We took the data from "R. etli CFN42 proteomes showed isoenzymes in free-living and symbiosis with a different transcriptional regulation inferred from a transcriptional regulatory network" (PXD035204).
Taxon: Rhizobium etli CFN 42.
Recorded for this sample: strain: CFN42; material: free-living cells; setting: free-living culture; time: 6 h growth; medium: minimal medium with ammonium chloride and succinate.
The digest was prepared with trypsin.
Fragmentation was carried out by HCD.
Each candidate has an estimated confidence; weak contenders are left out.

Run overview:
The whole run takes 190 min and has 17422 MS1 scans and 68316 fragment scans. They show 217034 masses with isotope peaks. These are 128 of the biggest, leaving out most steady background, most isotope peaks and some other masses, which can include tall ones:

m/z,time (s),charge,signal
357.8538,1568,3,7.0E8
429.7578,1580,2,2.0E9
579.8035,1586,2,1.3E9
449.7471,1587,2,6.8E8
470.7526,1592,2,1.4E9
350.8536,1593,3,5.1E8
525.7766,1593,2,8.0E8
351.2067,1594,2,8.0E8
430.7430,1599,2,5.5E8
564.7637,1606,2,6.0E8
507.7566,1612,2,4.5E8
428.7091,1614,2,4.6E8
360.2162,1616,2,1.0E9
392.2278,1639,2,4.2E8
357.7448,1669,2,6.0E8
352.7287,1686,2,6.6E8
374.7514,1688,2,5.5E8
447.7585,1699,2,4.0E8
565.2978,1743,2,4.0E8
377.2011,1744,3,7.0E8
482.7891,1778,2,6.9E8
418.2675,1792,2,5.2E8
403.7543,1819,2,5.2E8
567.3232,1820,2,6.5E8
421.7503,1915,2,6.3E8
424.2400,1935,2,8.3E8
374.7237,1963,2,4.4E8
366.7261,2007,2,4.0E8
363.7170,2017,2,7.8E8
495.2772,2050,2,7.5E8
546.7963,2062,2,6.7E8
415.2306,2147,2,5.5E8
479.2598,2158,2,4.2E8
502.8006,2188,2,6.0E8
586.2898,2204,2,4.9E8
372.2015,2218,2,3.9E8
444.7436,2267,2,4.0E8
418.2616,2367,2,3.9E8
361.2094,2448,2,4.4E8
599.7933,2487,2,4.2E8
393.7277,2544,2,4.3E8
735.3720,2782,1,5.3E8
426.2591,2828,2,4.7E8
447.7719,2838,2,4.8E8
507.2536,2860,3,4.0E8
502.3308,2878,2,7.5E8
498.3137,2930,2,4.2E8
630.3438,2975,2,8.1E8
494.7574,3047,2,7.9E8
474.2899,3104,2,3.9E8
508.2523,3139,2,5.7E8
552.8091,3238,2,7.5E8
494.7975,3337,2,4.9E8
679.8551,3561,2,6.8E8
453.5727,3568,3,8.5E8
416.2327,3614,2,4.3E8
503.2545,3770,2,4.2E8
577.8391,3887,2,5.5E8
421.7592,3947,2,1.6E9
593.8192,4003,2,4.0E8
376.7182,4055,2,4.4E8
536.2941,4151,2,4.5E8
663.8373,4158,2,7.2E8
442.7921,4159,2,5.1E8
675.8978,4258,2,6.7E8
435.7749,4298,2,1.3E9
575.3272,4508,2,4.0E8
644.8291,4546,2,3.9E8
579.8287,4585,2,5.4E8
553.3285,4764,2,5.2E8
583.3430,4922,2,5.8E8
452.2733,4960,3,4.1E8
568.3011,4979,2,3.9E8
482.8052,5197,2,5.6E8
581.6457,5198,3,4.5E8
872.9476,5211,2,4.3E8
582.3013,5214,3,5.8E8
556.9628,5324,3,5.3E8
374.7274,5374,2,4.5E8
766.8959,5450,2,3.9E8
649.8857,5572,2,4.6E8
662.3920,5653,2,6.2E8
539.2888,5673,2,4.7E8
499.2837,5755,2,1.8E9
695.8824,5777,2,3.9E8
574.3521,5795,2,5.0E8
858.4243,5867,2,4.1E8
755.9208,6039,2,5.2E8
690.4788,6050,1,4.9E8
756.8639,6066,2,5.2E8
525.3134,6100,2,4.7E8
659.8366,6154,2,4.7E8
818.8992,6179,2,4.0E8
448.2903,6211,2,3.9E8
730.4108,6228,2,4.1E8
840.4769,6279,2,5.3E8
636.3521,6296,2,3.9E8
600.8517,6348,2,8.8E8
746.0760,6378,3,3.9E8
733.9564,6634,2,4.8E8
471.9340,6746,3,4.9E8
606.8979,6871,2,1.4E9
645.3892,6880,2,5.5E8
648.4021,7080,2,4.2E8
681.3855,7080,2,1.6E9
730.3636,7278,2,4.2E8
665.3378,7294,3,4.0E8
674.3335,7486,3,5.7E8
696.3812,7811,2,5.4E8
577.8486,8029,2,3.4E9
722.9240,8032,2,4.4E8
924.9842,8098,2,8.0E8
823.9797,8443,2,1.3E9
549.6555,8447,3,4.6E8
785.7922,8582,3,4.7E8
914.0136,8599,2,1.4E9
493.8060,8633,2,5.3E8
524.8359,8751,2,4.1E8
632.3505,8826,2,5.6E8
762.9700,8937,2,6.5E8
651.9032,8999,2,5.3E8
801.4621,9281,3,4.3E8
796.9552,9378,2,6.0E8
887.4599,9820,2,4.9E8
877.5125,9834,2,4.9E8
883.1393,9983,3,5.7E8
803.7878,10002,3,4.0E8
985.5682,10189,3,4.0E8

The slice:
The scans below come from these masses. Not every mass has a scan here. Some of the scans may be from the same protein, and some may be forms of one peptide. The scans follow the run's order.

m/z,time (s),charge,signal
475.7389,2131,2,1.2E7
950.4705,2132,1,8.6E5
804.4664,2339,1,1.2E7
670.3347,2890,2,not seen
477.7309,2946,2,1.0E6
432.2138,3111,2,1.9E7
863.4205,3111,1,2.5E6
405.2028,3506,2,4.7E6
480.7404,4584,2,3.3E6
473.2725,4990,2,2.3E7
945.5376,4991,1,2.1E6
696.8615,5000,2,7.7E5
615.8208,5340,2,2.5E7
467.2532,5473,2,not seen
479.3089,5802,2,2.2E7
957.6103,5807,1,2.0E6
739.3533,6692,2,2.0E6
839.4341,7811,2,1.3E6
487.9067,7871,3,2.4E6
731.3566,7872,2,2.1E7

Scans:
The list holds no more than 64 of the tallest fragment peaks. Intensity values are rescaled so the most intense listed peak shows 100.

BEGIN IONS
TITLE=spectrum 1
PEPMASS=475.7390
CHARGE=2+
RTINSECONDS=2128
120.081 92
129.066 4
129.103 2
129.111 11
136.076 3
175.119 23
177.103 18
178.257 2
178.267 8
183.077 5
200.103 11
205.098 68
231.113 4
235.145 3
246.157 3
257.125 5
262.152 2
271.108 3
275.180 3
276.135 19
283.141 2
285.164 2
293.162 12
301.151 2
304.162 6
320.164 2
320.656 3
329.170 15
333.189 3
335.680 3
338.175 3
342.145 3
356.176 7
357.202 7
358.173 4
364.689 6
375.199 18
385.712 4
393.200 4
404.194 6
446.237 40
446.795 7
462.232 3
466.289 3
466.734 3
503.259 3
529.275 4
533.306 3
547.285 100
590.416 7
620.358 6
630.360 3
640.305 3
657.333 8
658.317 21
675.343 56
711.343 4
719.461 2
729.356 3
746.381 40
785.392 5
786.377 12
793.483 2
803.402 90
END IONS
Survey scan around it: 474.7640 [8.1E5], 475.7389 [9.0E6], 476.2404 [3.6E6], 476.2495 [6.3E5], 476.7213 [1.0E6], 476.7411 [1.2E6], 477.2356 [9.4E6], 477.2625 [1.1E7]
Sequence: FGAQTAAER (confidence 99%)
Fragment assignments: 175.12 y1; 304.16 y2; 375.20 y3; 446.24 y4; 547.29 y5; 675.34 y6; 338.18 y6 2+; 746.38 y7; 803.40 y8; 205.10 b2; 276.14 b3; 404.19 b4; 358.17 y3-NH3; 529.28 y5-H2O; 657.33 y6-H2O; 658.32 y6-NH3; 329.17 y6-H2O 2+; 729.36 y7-NH3; 364.69 y7-H2O 2+; 785.39 y8-H2O; 786.38 y8-NH3; 393.20 y8-H2O 2+; 177.10 a2; 466.73 precursor-H2O 2+; 129.07 int(GA); 200.10 int(AQ); 257.13 int(GAQ); 283.14 int(AQT-H2O); 301.15 int(AQT); 120.08 Imm-F

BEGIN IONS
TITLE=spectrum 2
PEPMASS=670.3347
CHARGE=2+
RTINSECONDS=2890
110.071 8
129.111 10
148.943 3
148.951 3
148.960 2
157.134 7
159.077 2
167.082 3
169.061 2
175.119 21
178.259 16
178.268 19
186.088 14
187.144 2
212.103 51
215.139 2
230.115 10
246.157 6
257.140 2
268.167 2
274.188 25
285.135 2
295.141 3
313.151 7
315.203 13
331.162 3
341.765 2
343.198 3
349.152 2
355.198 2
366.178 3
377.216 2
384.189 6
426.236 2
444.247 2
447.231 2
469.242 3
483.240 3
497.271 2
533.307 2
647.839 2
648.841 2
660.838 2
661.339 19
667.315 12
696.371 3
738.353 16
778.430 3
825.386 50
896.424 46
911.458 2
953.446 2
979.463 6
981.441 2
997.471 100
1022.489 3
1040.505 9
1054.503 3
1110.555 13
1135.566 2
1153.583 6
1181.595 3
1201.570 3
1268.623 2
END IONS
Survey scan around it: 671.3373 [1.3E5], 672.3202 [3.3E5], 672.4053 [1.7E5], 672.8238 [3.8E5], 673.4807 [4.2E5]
Sequence: ASAITASANQSYR (confidence 99%)
Fragment assignments: 175.12 y1; 667.32 y5; 738.35 y6; 825.39 y7; 896.42 y8; 997.47 y9; 1110.56 y10; 1181.60 y11; 1268.62 y12; 159.08 b2; 230.12 b3; 343.20 b4; 444.25 b5; 979.46 y9-H2O; 212.10 b3-H2O; 426.24 b5-H2O; 497.27 b6-H2O; 315.20 a4; 186.09 int(AN); 187.14 int(IT-CO); 215.14 int(IT); 331.16 int(TASA)

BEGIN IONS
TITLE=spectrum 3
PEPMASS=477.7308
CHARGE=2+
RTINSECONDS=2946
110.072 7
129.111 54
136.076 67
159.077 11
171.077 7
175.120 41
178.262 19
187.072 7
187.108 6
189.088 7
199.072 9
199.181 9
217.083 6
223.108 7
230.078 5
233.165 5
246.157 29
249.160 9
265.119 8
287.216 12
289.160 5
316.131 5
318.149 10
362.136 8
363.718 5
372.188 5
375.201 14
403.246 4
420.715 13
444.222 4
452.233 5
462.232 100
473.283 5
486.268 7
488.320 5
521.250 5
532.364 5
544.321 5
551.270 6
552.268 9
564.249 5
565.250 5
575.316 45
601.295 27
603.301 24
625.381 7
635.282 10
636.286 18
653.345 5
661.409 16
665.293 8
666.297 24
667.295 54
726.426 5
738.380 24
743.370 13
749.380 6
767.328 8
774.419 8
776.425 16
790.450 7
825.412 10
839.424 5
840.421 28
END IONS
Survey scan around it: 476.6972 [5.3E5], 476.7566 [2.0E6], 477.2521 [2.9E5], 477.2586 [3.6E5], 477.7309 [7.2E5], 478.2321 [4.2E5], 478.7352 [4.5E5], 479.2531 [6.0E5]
Sequence: ESYLSEAR (confidence 99%)
Fragment assignments: 175.12 y1; 246.16 y2; 375.20 y3; 462.23 y4; 575.32 y5; 738.38 y6; 825.41 y7; 217.08 b2; 444.22 y4-H2O; 223.11 y4-NH3 2+; 199.07 b2-H2O; 362.14 b3-H2O; 189.09 a2; 136.08 Imm-Y

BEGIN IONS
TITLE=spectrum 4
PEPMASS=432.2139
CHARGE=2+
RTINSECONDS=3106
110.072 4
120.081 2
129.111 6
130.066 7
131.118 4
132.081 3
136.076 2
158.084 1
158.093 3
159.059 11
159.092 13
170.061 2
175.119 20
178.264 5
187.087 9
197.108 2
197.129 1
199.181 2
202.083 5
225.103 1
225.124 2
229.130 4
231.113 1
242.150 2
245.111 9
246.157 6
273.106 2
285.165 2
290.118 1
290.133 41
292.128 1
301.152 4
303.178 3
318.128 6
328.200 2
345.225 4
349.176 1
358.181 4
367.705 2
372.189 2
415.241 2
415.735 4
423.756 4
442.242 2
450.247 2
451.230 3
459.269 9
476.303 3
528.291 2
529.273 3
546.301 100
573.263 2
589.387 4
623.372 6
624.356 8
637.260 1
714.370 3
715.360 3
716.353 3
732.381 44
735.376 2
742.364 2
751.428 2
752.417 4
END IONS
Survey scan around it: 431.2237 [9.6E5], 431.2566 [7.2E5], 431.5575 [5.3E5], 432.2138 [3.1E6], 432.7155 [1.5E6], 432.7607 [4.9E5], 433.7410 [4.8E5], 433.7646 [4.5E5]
Sequence: MWSNVAR (confidence 99%)
Fragment assignments: 175.12 y1; 246.16 y2; 345.23 y3; 459.27 y4; 546.30 y5; 732.38 y6; 318.13 b2; 158.09 y1-NH3; 229.13 y2-NH3; 328.20 y3-NH3; 442.24 y4-NH3; 528.29 y5-H2O; 529.27 y5-NH3; 714.37 y6-H2O; 715.36 y6-NH3; 358.18 y6-NH3 2+; 290.13 a2; 202.08 int(SN); 301.15 int(SNV); 372.19 int(SNVA); 159.09 Imm-W

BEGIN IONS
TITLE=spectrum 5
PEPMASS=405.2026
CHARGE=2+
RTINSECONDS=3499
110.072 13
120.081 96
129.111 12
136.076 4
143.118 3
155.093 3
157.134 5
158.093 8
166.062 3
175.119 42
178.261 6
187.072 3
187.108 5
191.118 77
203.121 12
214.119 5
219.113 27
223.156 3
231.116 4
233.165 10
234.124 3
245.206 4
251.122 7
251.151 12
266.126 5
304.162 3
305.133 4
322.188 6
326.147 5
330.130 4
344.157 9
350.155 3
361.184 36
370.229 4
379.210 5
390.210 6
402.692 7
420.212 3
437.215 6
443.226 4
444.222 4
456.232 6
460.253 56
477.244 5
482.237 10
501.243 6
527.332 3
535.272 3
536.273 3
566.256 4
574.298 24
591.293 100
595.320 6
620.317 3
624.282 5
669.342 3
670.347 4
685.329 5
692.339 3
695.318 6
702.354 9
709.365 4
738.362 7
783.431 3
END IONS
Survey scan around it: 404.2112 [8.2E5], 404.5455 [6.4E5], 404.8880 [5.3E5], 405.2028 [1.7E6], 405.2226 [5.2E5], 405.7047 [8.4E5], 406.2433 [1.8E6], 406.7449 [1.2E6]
Sequence: AFMVGER (confidence 99%)
Fragment assignments: 175.12 y1; 304.16 y2; 361.18 y3; 460.25 y4; 591.29 y5; 738.36 y6; 219.11 b2; 350.16 b3; 158.09 y1-NH3; 344.16 y3-NH3; 443.23 y4-NH3; 191.12 a2; 187.07 int(GE); 203.12 int(MV-CO); 231.12 int(MV); 120.08 Imm-F

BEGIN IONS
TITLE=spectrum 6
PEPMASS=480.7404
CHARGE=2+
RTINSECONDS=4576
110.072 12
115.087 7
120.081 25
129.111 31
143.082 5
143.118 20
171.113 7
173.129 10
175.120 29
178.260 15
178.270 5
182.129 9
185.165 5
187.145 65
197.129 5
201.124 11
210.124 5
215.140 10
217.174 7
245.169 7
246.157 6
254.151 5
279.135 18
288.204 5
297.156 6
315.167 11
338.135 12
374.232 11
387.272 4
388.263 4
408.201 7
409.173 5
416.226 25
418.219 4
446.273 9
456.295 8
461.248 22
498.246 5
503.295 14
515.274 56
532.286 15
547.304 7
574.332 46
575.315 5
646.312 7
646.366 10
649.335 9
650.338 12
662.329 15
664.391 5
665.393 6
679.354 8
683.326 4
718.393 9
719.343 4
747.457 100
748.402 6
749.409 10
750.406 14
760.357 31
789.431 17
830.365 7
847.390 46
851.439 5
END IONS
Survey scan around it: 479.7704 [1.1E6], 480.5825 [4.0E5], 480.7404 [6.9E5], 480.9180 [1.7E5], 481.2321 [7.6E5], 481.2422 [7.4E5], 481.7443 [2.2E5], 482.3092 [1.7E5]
Sequence: ISNMPGWR (confidence 99%)
Fragment assignments: 175.12 y1; 418.22 y3; 515.27 y4; 646.31 y5; 760.36 y6; 847.39 y7; 201.12 b2; 315.17 b3; 498.25 y4-NH3; 830.37 y7-NH3; 297.16 b3-H2O; 173.13 a2
Apparently also in the isolation window: AASTGTVTAFAGSAAR/3 at m/z 480.25, with 143.08 b2; 246.16 y2; 461.25 y5; 532.29 y6; 679.35 y7; 851.44 y9

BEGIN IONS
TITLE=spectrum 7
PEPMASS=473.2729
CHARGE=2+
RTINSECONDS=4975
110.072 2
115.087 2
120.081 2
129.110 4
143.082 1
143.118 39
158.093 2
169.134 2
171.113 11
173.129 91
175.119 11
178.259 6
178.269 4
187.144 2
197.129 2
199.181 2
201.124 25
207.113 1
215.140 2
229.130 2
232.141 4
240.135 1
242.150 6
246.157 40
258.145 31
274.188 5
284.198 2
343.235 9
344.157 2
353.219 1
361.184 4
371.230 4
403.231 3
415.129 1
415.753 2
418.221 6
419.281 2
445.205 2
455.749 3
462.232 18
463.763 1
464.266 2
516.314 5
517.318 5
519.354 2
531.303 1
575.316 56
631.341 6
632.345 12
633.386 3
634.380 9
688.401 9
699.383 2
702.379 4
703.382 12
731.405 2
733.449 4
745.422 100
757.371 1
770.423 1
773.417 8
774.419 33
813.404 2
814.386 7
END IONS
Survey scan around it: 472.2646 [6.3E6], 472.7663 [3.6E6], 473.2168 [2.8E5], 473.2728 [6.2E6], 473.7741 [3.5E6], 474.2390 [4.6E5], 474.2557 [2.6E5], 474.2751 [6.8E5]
Sequence: SLGIITDAR (confidence 99%)
Fragment assignments: 175.12 y1; 246.16 y2; 361.18 y3; 462.23 y4; 575.32 y5; 688.40 y6; 745.42 y7; 201.12 b2; 258.15 b3; 371.23 b4; 158.09 y1-NH3; 229.13 y2-NH3; 344.16 y3-NH3; 445.21 y4-NH3; 240.14 b3-H2O; 353.22 b4-H2O; 173.13 a2; 343.24 a4; 464.27 precursor-H2O 2+; 187.14 int(IT-CO); 197.13 int(IT-H2O); 215.14 int(IT); 284.20 int(LGI)
Apparently also in the isolation window: GIAADIEVR/2 at m/z 472.26, with 171.11 b2; 242.15 b3; 274.19 y2; 403.23 y3; 516.31 y4; 631.34 y5; 702.38 y6; 773.42 y7

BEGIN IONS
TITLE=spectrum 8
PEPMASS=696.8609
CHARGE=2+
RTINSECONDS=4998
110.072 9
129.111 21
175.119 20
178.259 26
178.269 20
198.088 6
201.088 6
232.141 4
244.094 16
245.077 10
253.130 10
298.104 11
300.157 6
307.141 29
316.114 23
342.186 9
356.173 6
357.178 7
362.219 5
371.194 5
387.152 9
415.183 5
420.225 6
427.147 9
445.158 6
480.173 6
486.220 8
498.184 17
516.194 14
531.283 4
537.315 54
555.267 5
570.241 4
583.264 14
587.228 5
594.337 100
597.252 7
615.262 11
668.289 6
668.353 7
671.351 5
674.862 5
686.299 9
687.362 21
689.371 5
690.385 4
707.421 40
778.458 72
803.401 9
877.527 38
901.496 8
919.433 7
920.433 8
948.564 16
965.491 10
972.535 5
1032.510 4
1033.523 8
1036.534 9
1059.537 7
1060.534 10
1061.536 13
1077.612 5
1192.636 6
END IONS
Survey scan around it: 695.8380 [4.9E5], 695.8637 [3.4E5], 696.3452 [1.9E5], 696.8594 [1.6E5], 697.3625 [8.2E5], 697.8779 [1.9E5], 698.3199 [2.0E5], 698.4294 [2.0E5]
Sequence: EADEAVAIGPPPAR (confidence 99%)
Fragment assignments: 175.12 y1; 537.32 y5; 594.34 y6; 707.42 y7; 778.46 y8; 877.53 y9; 948.56 y10; 1077.61 y11; 1192.64 y12; 201.09 b2; 316.11 b3; 445.16 b4; 516.19 b5; 615.26 b6; 686.30 b7; 298.10 b3-H2O; 427.15 b4-H2O; 498.18 b5-H2O; 597.25 b6-H2O; 668.29 b7-H2O; 1032.51 b11-H2O; 245.08 int(DE); 300.16 int(EAV); 371.19 int(EAVA); 387.15 int(ADEA); 415.18 int(DEAV)

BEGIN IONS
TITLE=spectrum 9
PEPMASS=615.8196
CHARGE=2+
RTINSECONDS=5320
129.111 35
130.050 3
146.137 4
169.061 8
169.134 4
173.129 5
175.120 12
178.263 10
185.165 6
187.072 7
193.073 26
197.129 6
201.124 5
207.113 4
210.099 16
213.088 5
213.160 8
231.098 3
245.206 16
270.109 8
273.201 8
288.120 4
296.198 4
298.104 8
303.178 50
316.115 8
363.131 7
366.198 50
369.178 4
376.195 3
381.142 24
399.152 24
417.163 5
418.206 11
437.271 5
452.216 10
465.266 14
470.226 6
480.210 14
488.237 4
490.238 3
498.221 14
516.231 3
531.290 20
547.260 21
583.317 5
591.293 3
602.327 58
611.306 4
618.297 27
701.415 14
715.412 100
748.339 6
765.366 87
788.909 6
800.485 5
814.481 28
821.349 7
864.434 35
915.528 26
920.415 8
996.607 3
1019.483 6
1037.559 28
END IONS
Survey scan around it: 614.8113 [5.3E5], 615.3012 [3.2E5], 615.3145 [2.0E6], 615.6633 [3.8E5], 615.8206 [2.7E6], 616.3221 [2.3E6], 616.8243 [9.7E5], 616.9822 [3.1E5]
Sequence: EGETVLALDQR (confidence 99%)
Fragment assignments: 175.12 y1; 303.18 y2; 418.21 y3; 531.29 y4; 602.33 y5; 715.41 y6; 814.48 y7; 915.53 y8; 187.07 b2; 316.12 b3; 417.16 b4; 516.23 b5; 169.06 b2-H2O; 298.10 b3-H2O; 399.15 b4-H2O; 498.22 b5-H2O; 611.31 b6-H2O; 288.12 a3; 488.24 a5; 173.13 int(TV-CO); 201.12 int(TV); 213.09 int(ET-H2O); 231.10 int(ET)
Apparently also in the isolation window: VLVVDDSPTMR/2 at m/z 616.32, with 213.16 b2; 591.29 y5; 821.35 y7; 920.42 y8; 1019.48 y9

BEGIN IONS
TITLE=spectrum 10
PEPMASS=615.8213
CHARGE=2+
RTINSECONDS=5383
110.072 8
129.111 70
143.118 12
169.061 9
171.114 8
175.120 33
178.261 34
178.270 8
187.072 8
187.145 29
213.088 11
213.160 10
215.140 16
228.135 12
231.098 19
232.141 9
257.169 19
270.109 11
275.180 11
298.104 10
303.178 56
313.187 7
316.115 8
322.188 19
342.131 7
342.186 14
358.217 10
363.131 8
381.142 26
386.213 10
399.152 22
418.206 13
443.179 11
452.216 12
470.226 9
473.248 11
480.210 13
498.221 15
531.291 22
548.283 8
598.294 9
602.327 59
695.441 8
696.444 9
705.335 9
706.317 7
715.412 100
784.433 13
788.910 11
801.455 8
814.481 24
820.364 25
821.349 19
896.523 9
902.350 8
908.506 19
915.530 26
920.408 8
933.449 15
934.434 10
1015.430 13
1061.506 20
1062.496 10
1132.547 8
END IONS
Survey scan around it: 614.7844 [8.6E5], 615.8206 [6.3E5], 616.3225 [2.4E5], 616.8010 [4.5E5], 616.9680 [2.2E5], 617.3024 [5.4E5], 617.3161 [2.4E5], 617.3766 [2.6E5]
Same precursor as scan 9. Shared peaks include scan 9's y1, y2, y3, y4, y5, y6, y7 and y8.
Sequence: EGETVLALDQR (confidence 99%)
Fragment assignments: 175.12 y1; 303.18 y2; 418.21 y3; 531.29 y4; 602.33 y5; 715.41 y6; 814.48 y7; 915.53 y8; 187.07 b2; 316.12 b3; 169.06 b2-H2O; 298.10 b3-H2O; 399.15 b4-H2O; 498.22 b5-H2O

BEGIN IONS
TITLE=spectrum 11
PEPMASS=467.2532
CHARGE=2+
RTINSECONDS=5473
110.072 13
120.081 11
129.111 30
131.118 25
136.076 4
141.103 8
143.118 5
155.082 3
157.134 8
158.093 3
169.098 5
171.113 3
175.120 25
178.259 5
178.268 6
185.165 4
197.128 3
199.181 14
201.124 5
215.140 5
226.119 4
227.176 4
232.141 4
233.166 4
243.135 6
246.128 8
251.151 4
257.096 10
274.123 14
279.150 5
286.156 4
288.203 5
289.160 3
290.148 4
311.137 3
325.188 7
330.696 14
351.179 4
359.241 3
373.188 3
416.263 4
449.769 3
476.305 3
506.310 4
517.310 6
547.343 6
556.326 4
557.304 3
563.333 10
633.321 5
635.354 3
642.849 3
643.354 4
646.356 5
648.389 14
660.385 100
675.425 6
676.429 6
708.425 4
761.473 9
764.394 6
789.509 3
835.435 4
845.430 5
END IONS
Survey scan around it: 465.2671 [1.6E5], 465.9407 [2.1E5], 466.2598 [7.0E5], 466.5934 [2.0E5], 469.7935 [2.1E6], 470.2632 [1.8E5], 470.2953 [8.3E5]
Sequence: LC[+57.0215]PGFALR (confidence 99%)
Fragment assignments: 175.12 y1; 288.20 y2; 359.24 y3; 506.31 y4; 563.33 y5; 660.39 y6; 330.70 y6 2+; 274.12 b2; 158.09 y1-NH3; 643.35 y6-NH3; 246.13 a2; 373.19 int(PGFA); 120.08 Imm-F

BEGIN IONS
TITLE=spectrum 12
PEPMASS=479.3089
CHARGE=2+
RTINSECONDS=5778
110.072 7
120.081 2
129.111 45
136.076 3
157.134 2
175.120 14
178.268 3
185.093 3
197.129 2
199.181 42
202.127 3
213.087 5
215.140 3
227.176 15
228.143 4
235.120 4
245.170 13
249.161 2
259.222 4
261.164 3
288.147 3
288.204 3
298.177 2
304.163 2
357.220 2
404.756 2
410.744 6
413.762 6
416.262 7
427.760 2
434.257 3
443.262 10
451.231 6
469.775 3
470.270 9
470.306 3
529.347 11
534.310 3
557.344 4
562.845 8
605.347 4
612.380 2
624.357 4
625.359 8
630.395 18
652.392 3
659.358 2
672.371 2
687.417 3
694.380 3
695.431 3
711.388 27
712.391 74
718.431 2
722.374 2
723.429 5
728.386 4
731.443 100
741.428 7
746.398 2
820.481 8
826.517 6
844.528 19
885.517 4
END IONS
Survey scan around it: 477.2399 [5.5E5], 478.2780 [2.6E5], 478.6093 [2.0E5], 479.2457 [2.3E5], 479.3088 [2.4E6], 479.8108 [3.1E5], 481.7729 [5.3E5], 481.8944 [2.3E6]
Sequence: ILTTLQIR (confidence 99%)
Fragment assignments: 175.12 y1; 288.20 y2; 416.26 y3; 529.35 y4; 630.40 y5; 731.44 y6; 844.53 y7; 227.18 b2; 612.38 y5-H2O; 357.22 y6-H2O 2+; 826.52 y7-H2O; 413.76 y7-H2O 2+; 199.18 a2; 470.31 precursor-H2O 2+; 197.13 int(LT-H2O); 215.14 int(LT)

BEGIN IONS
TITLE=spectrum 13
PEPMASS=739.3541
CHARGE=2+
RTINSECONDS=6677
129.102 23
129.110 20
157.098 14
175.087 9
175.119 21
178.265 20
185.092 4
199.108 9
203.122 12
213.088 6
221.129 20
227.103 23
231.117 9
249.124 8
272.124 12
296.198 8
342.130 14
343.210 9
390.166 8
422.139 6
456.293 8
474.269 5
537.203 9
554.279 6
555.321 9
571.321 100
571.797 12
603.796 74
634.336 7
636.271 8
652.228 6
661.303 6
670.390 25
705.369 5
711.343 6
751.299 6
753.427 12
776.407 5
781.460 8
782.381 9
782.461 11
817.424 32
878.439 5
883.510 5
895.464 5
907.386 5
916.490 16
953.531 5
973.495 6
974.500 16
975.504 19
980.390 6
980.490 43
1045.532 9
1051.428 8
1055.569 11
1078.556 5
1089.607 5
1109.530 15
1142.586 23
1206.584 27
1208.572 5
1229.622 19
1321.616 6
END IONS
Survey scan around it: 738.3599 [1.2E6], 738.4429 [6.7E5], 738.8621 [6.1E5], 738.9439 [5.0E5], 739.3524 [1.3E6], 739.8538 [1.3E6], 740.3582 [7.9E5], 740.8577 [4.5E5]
Sequence: GVDPEYM[+15.9949]VPGLER (confidence 99%)
Fragment assignments: 175.12 y1; 474.27 y4; 571.32 y5; 670.39 y6; 817.42 y7; 980.49 y8; 1109.53 y9; 1206.58 y10; 603.80 y10 2+; 1321.62 y11; 661.30 y11 2+; 157.10 b2; 272.12 b3; 907.39 b8; 753.43 y7-CH4SO; 916.49 y8-CH4SO; 1045.53 y9-CH4SO; 1142.59 y10-CH4SO; 571.80 y10-CH4SO 2+; 129.10 a2; 185.09 int(DP-CO); 199.11 int(PE-CO); 213.09 int(DP); 227.10 int(PE); 342.13 int(DPE); 390.17 int(PEY); 537.20 int(PEYM[+15.9949]); 636.27 int(PEYM[+15.9949]V)

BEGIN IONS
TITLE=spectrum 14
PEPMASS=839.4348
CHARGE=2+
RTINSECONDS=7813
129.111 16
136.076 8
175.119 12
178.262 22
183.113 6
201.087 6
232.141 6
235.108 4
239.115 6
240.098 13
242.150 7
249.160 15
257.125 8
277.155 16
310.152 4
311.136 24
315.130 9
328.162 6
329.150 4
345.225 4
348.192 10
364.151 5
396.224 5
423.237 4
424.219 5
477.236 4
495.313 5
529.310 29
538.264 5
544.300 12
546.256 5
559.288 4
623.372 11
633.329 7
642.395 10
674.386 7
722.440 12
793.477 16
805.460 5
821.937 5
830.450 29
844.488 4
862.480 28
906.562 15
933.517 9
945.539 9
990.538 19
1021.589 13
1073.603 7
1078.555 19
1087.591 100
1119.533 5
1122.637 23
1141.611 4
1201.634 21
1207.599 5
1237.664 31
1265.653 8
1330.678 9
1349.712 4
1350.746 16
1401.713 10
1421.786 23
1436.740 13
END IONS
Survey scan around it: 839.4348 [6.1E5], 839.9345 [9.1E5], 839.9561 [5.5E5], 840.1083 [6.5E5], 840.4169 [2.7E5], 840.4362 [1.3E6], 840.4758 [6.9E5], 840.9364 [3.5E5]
Sequence: LYAENPGAGYLPSIGR (confidence 99%)
Fragment assignments: 175.12 y1; 232.14 y2; 345.23 y3; 529.31 y5; 642.40 y6; 805.46 y7; 862.48 y8; 933.52 y9; 990.54 y10; 1087.59 y11; 544.30 y11 2+; 1201.63 y12; 1330.68 y13; 1401.71 y14; 277.16 b2; 348.19 b3; 477.24 b4; 249.16 a2; 201.09 int(AE); 235.11 int(YA); 315.13 int(AEN); 364.15 int(YAE); 559.29 int(PGAGYL); 136.08 Imm-Y

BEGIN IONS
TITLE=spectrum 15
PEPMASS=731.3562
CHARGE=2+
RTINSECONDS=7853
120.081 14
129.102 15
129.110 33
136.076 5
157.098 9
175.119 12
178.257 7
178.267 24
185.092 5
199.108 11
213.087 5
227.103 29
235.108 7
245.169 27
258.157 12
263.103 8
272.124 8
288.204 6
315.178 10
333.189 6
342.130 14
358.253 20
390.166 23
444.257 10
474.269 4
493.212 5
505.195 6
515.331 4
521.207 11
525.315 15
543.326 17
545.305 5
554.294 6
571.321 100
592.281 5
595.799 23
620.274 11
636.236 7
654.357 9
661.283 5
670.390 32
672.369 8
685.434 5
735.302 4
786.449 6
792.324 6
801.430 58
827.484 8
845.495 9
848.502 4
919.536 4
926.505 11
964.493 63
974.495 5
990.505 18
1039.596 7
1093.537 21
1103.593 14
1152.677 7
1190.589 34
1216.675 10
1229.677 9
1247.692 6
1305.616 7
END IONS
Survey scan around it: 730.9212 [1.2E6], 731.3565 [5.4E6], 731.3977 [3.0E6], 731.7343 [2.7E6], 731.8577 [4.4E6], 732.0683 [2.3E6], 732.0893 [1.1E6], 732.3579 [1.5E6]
Relative to scan 13, the neutral mass is about 16.00 Da lighter. The peaks in common include that scan's b2, b3, y1, y4, y5 and y6. Moved by the same mass, divided by the ion's charge: that scan's y7 to 801.43, y8 to 964.49, y9 to 1093.54, y10 to 1190.59, y10 2+ to 595.80.
Sequence: GVDPEYMVPGLER (confidence 99%)
Fragment assignments: 175.12 y1; 474.27 y4; 571.32 y5; 670.39 y6; 801.43 y7; 964.49 y8; 1093.54 y9; 1190.59 y10; 595.80 y10 2+; 1305.62 y11; 157.10 b2; 272.12 b3; 661.28 b6; 792.32 b7; 554.29 y5-NH3; 129.10 a2; 185.09 int(DP-CO); 199.11 int(PE-CO); 213.09 int(DP); 227.10 int(PE); 342.13 int(DPE); 390.17 int(PEY); 505.20 int(DPEY); 521.21 int(PEYM); 620.27 int(PEYMV); 136.08 Imm-Y

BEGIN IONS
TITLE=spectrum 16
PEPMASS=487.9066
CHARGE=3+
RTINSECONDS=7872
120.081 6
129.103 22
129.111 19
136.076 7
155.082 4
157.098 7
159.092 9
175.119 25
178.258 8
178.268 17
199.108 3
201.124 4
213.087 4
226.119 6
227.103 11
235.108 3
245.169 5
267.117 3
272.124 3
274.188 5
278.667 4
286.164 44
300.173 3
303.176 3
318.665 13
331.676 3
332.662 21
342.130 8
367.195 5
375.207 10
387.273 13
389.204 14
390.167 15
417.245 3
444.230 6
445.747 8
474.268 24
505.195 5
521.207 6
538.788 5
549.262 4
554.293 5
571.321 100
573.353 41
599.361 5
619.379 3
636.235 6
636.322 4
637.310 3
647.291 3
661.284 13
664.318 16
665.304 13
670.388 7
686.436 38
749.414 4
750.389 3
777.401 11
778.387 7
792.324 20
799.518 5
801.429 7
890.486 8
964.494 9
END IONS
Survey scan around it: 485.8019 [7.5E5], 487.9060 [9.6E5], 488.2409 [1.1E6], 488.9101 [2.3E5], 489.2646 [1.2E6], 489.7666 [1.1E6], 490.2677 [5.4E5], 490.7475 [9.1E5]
Same neutral mass as scan 15, in a different charge state and at about the same time. The peaks in common include scan 15's b6, b7, y1, y4, y5, y6, y7 and y8.
Sequence: GVDPEYMVPGLER (confidence 99%)
Fragment assignments: 175.12 y1; 417.25 y3; 474.27 y4; 571.32 y5; 286.16 y5 2+; 670.39 y6; 801.43 y7; 964.49 y8; 157.10 b2; 272.12 b3; 661.28 b6; 792.32 b7; 554.29 y5-NH3; 129.10 a2; 155.08 int(PG); 199.11 int(PE-CO); 213.09 int(DP); 227.10 int(PE); 342.13 int(DPE); 390.17 int(PEY); 505.20 int(DPEY); 521.21 int(PEYM); 136.08 Imm-Y

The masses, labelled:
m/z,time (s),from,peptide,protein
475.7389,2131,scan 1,FGAQTAAER,Probable glutathione S-transferase protein (Q2KAW5)
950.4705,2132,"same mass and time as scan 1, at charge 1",FGAQTAAER,Probable glutathione S-transferase protein (Q2KAW5)
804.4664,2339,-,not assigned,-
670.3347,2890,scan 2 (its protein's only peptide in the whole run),ASAITASANQSYR,Probable two-component sensor histidine kinase protein (Q2KBX6) (rests on one peptide)
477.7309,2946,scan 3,ESYLSEAR,mccB
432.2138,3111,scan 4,MWSNVAR,pheT
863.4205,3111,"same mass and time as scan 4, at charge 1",MWSNVAR,pheT
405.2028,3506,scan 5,AFMVGER,Probable glutathione S-transferase protein (Q2KAW5)
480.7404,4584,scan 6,ISNMPGWR,Probable glutathione S-transferase protein (Q2KAW5)
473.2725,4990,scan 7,SLGIITDAR,pheT
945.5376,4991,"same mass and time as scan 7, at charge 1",SLGIITDAR,pheT
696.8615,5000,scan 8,EADEAVAIGPPPAR,mccB
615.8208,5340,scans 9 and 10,EGETVLALDQR,pheT
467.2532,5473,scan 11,LC[+57.0215]PGFALR,pheT
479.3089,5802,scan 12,ILTTLQIR,pheT
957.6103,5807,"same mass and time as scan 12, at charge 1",ILTTLQIR,pheT
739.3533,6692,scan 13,GVDPEYM[+15.9949]VPGLER,pheT
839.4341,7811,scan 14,LYAENPGAGYLPSIGR,mccB
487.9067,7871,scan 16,GVDPEYMVPGLER,pheT
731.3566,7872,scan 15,GVDPEYMVPGLER,pheT

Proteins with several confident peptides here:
- Scans 1, 5 and 6: 3 peptides of Probable glutathione S-transferase protein (RHE_CH01216, Q2KAW5). These scans cover residues 83-91, 149-155 and 190-197 of its 209 residues.
- Scans 3, 8 and 14: 3 peptides of Methylcrotonoyl-CoA carboxylase biotinylated subunit protein (mccB, Q2K1B0). These scans cover residues 43-64 and 343-358 of its 620 residues.
- Scans 4, 7, 9, 10, 11, 12, 13, 15 and 16: 6 peptides of Phenylalanine--tRNA ligase beta subunit (pheT, Q2KDJ9). These scans cover residues 214-221, 284-294, 350-358, 364-376, 488-495 and 605-611 of its 807 residues.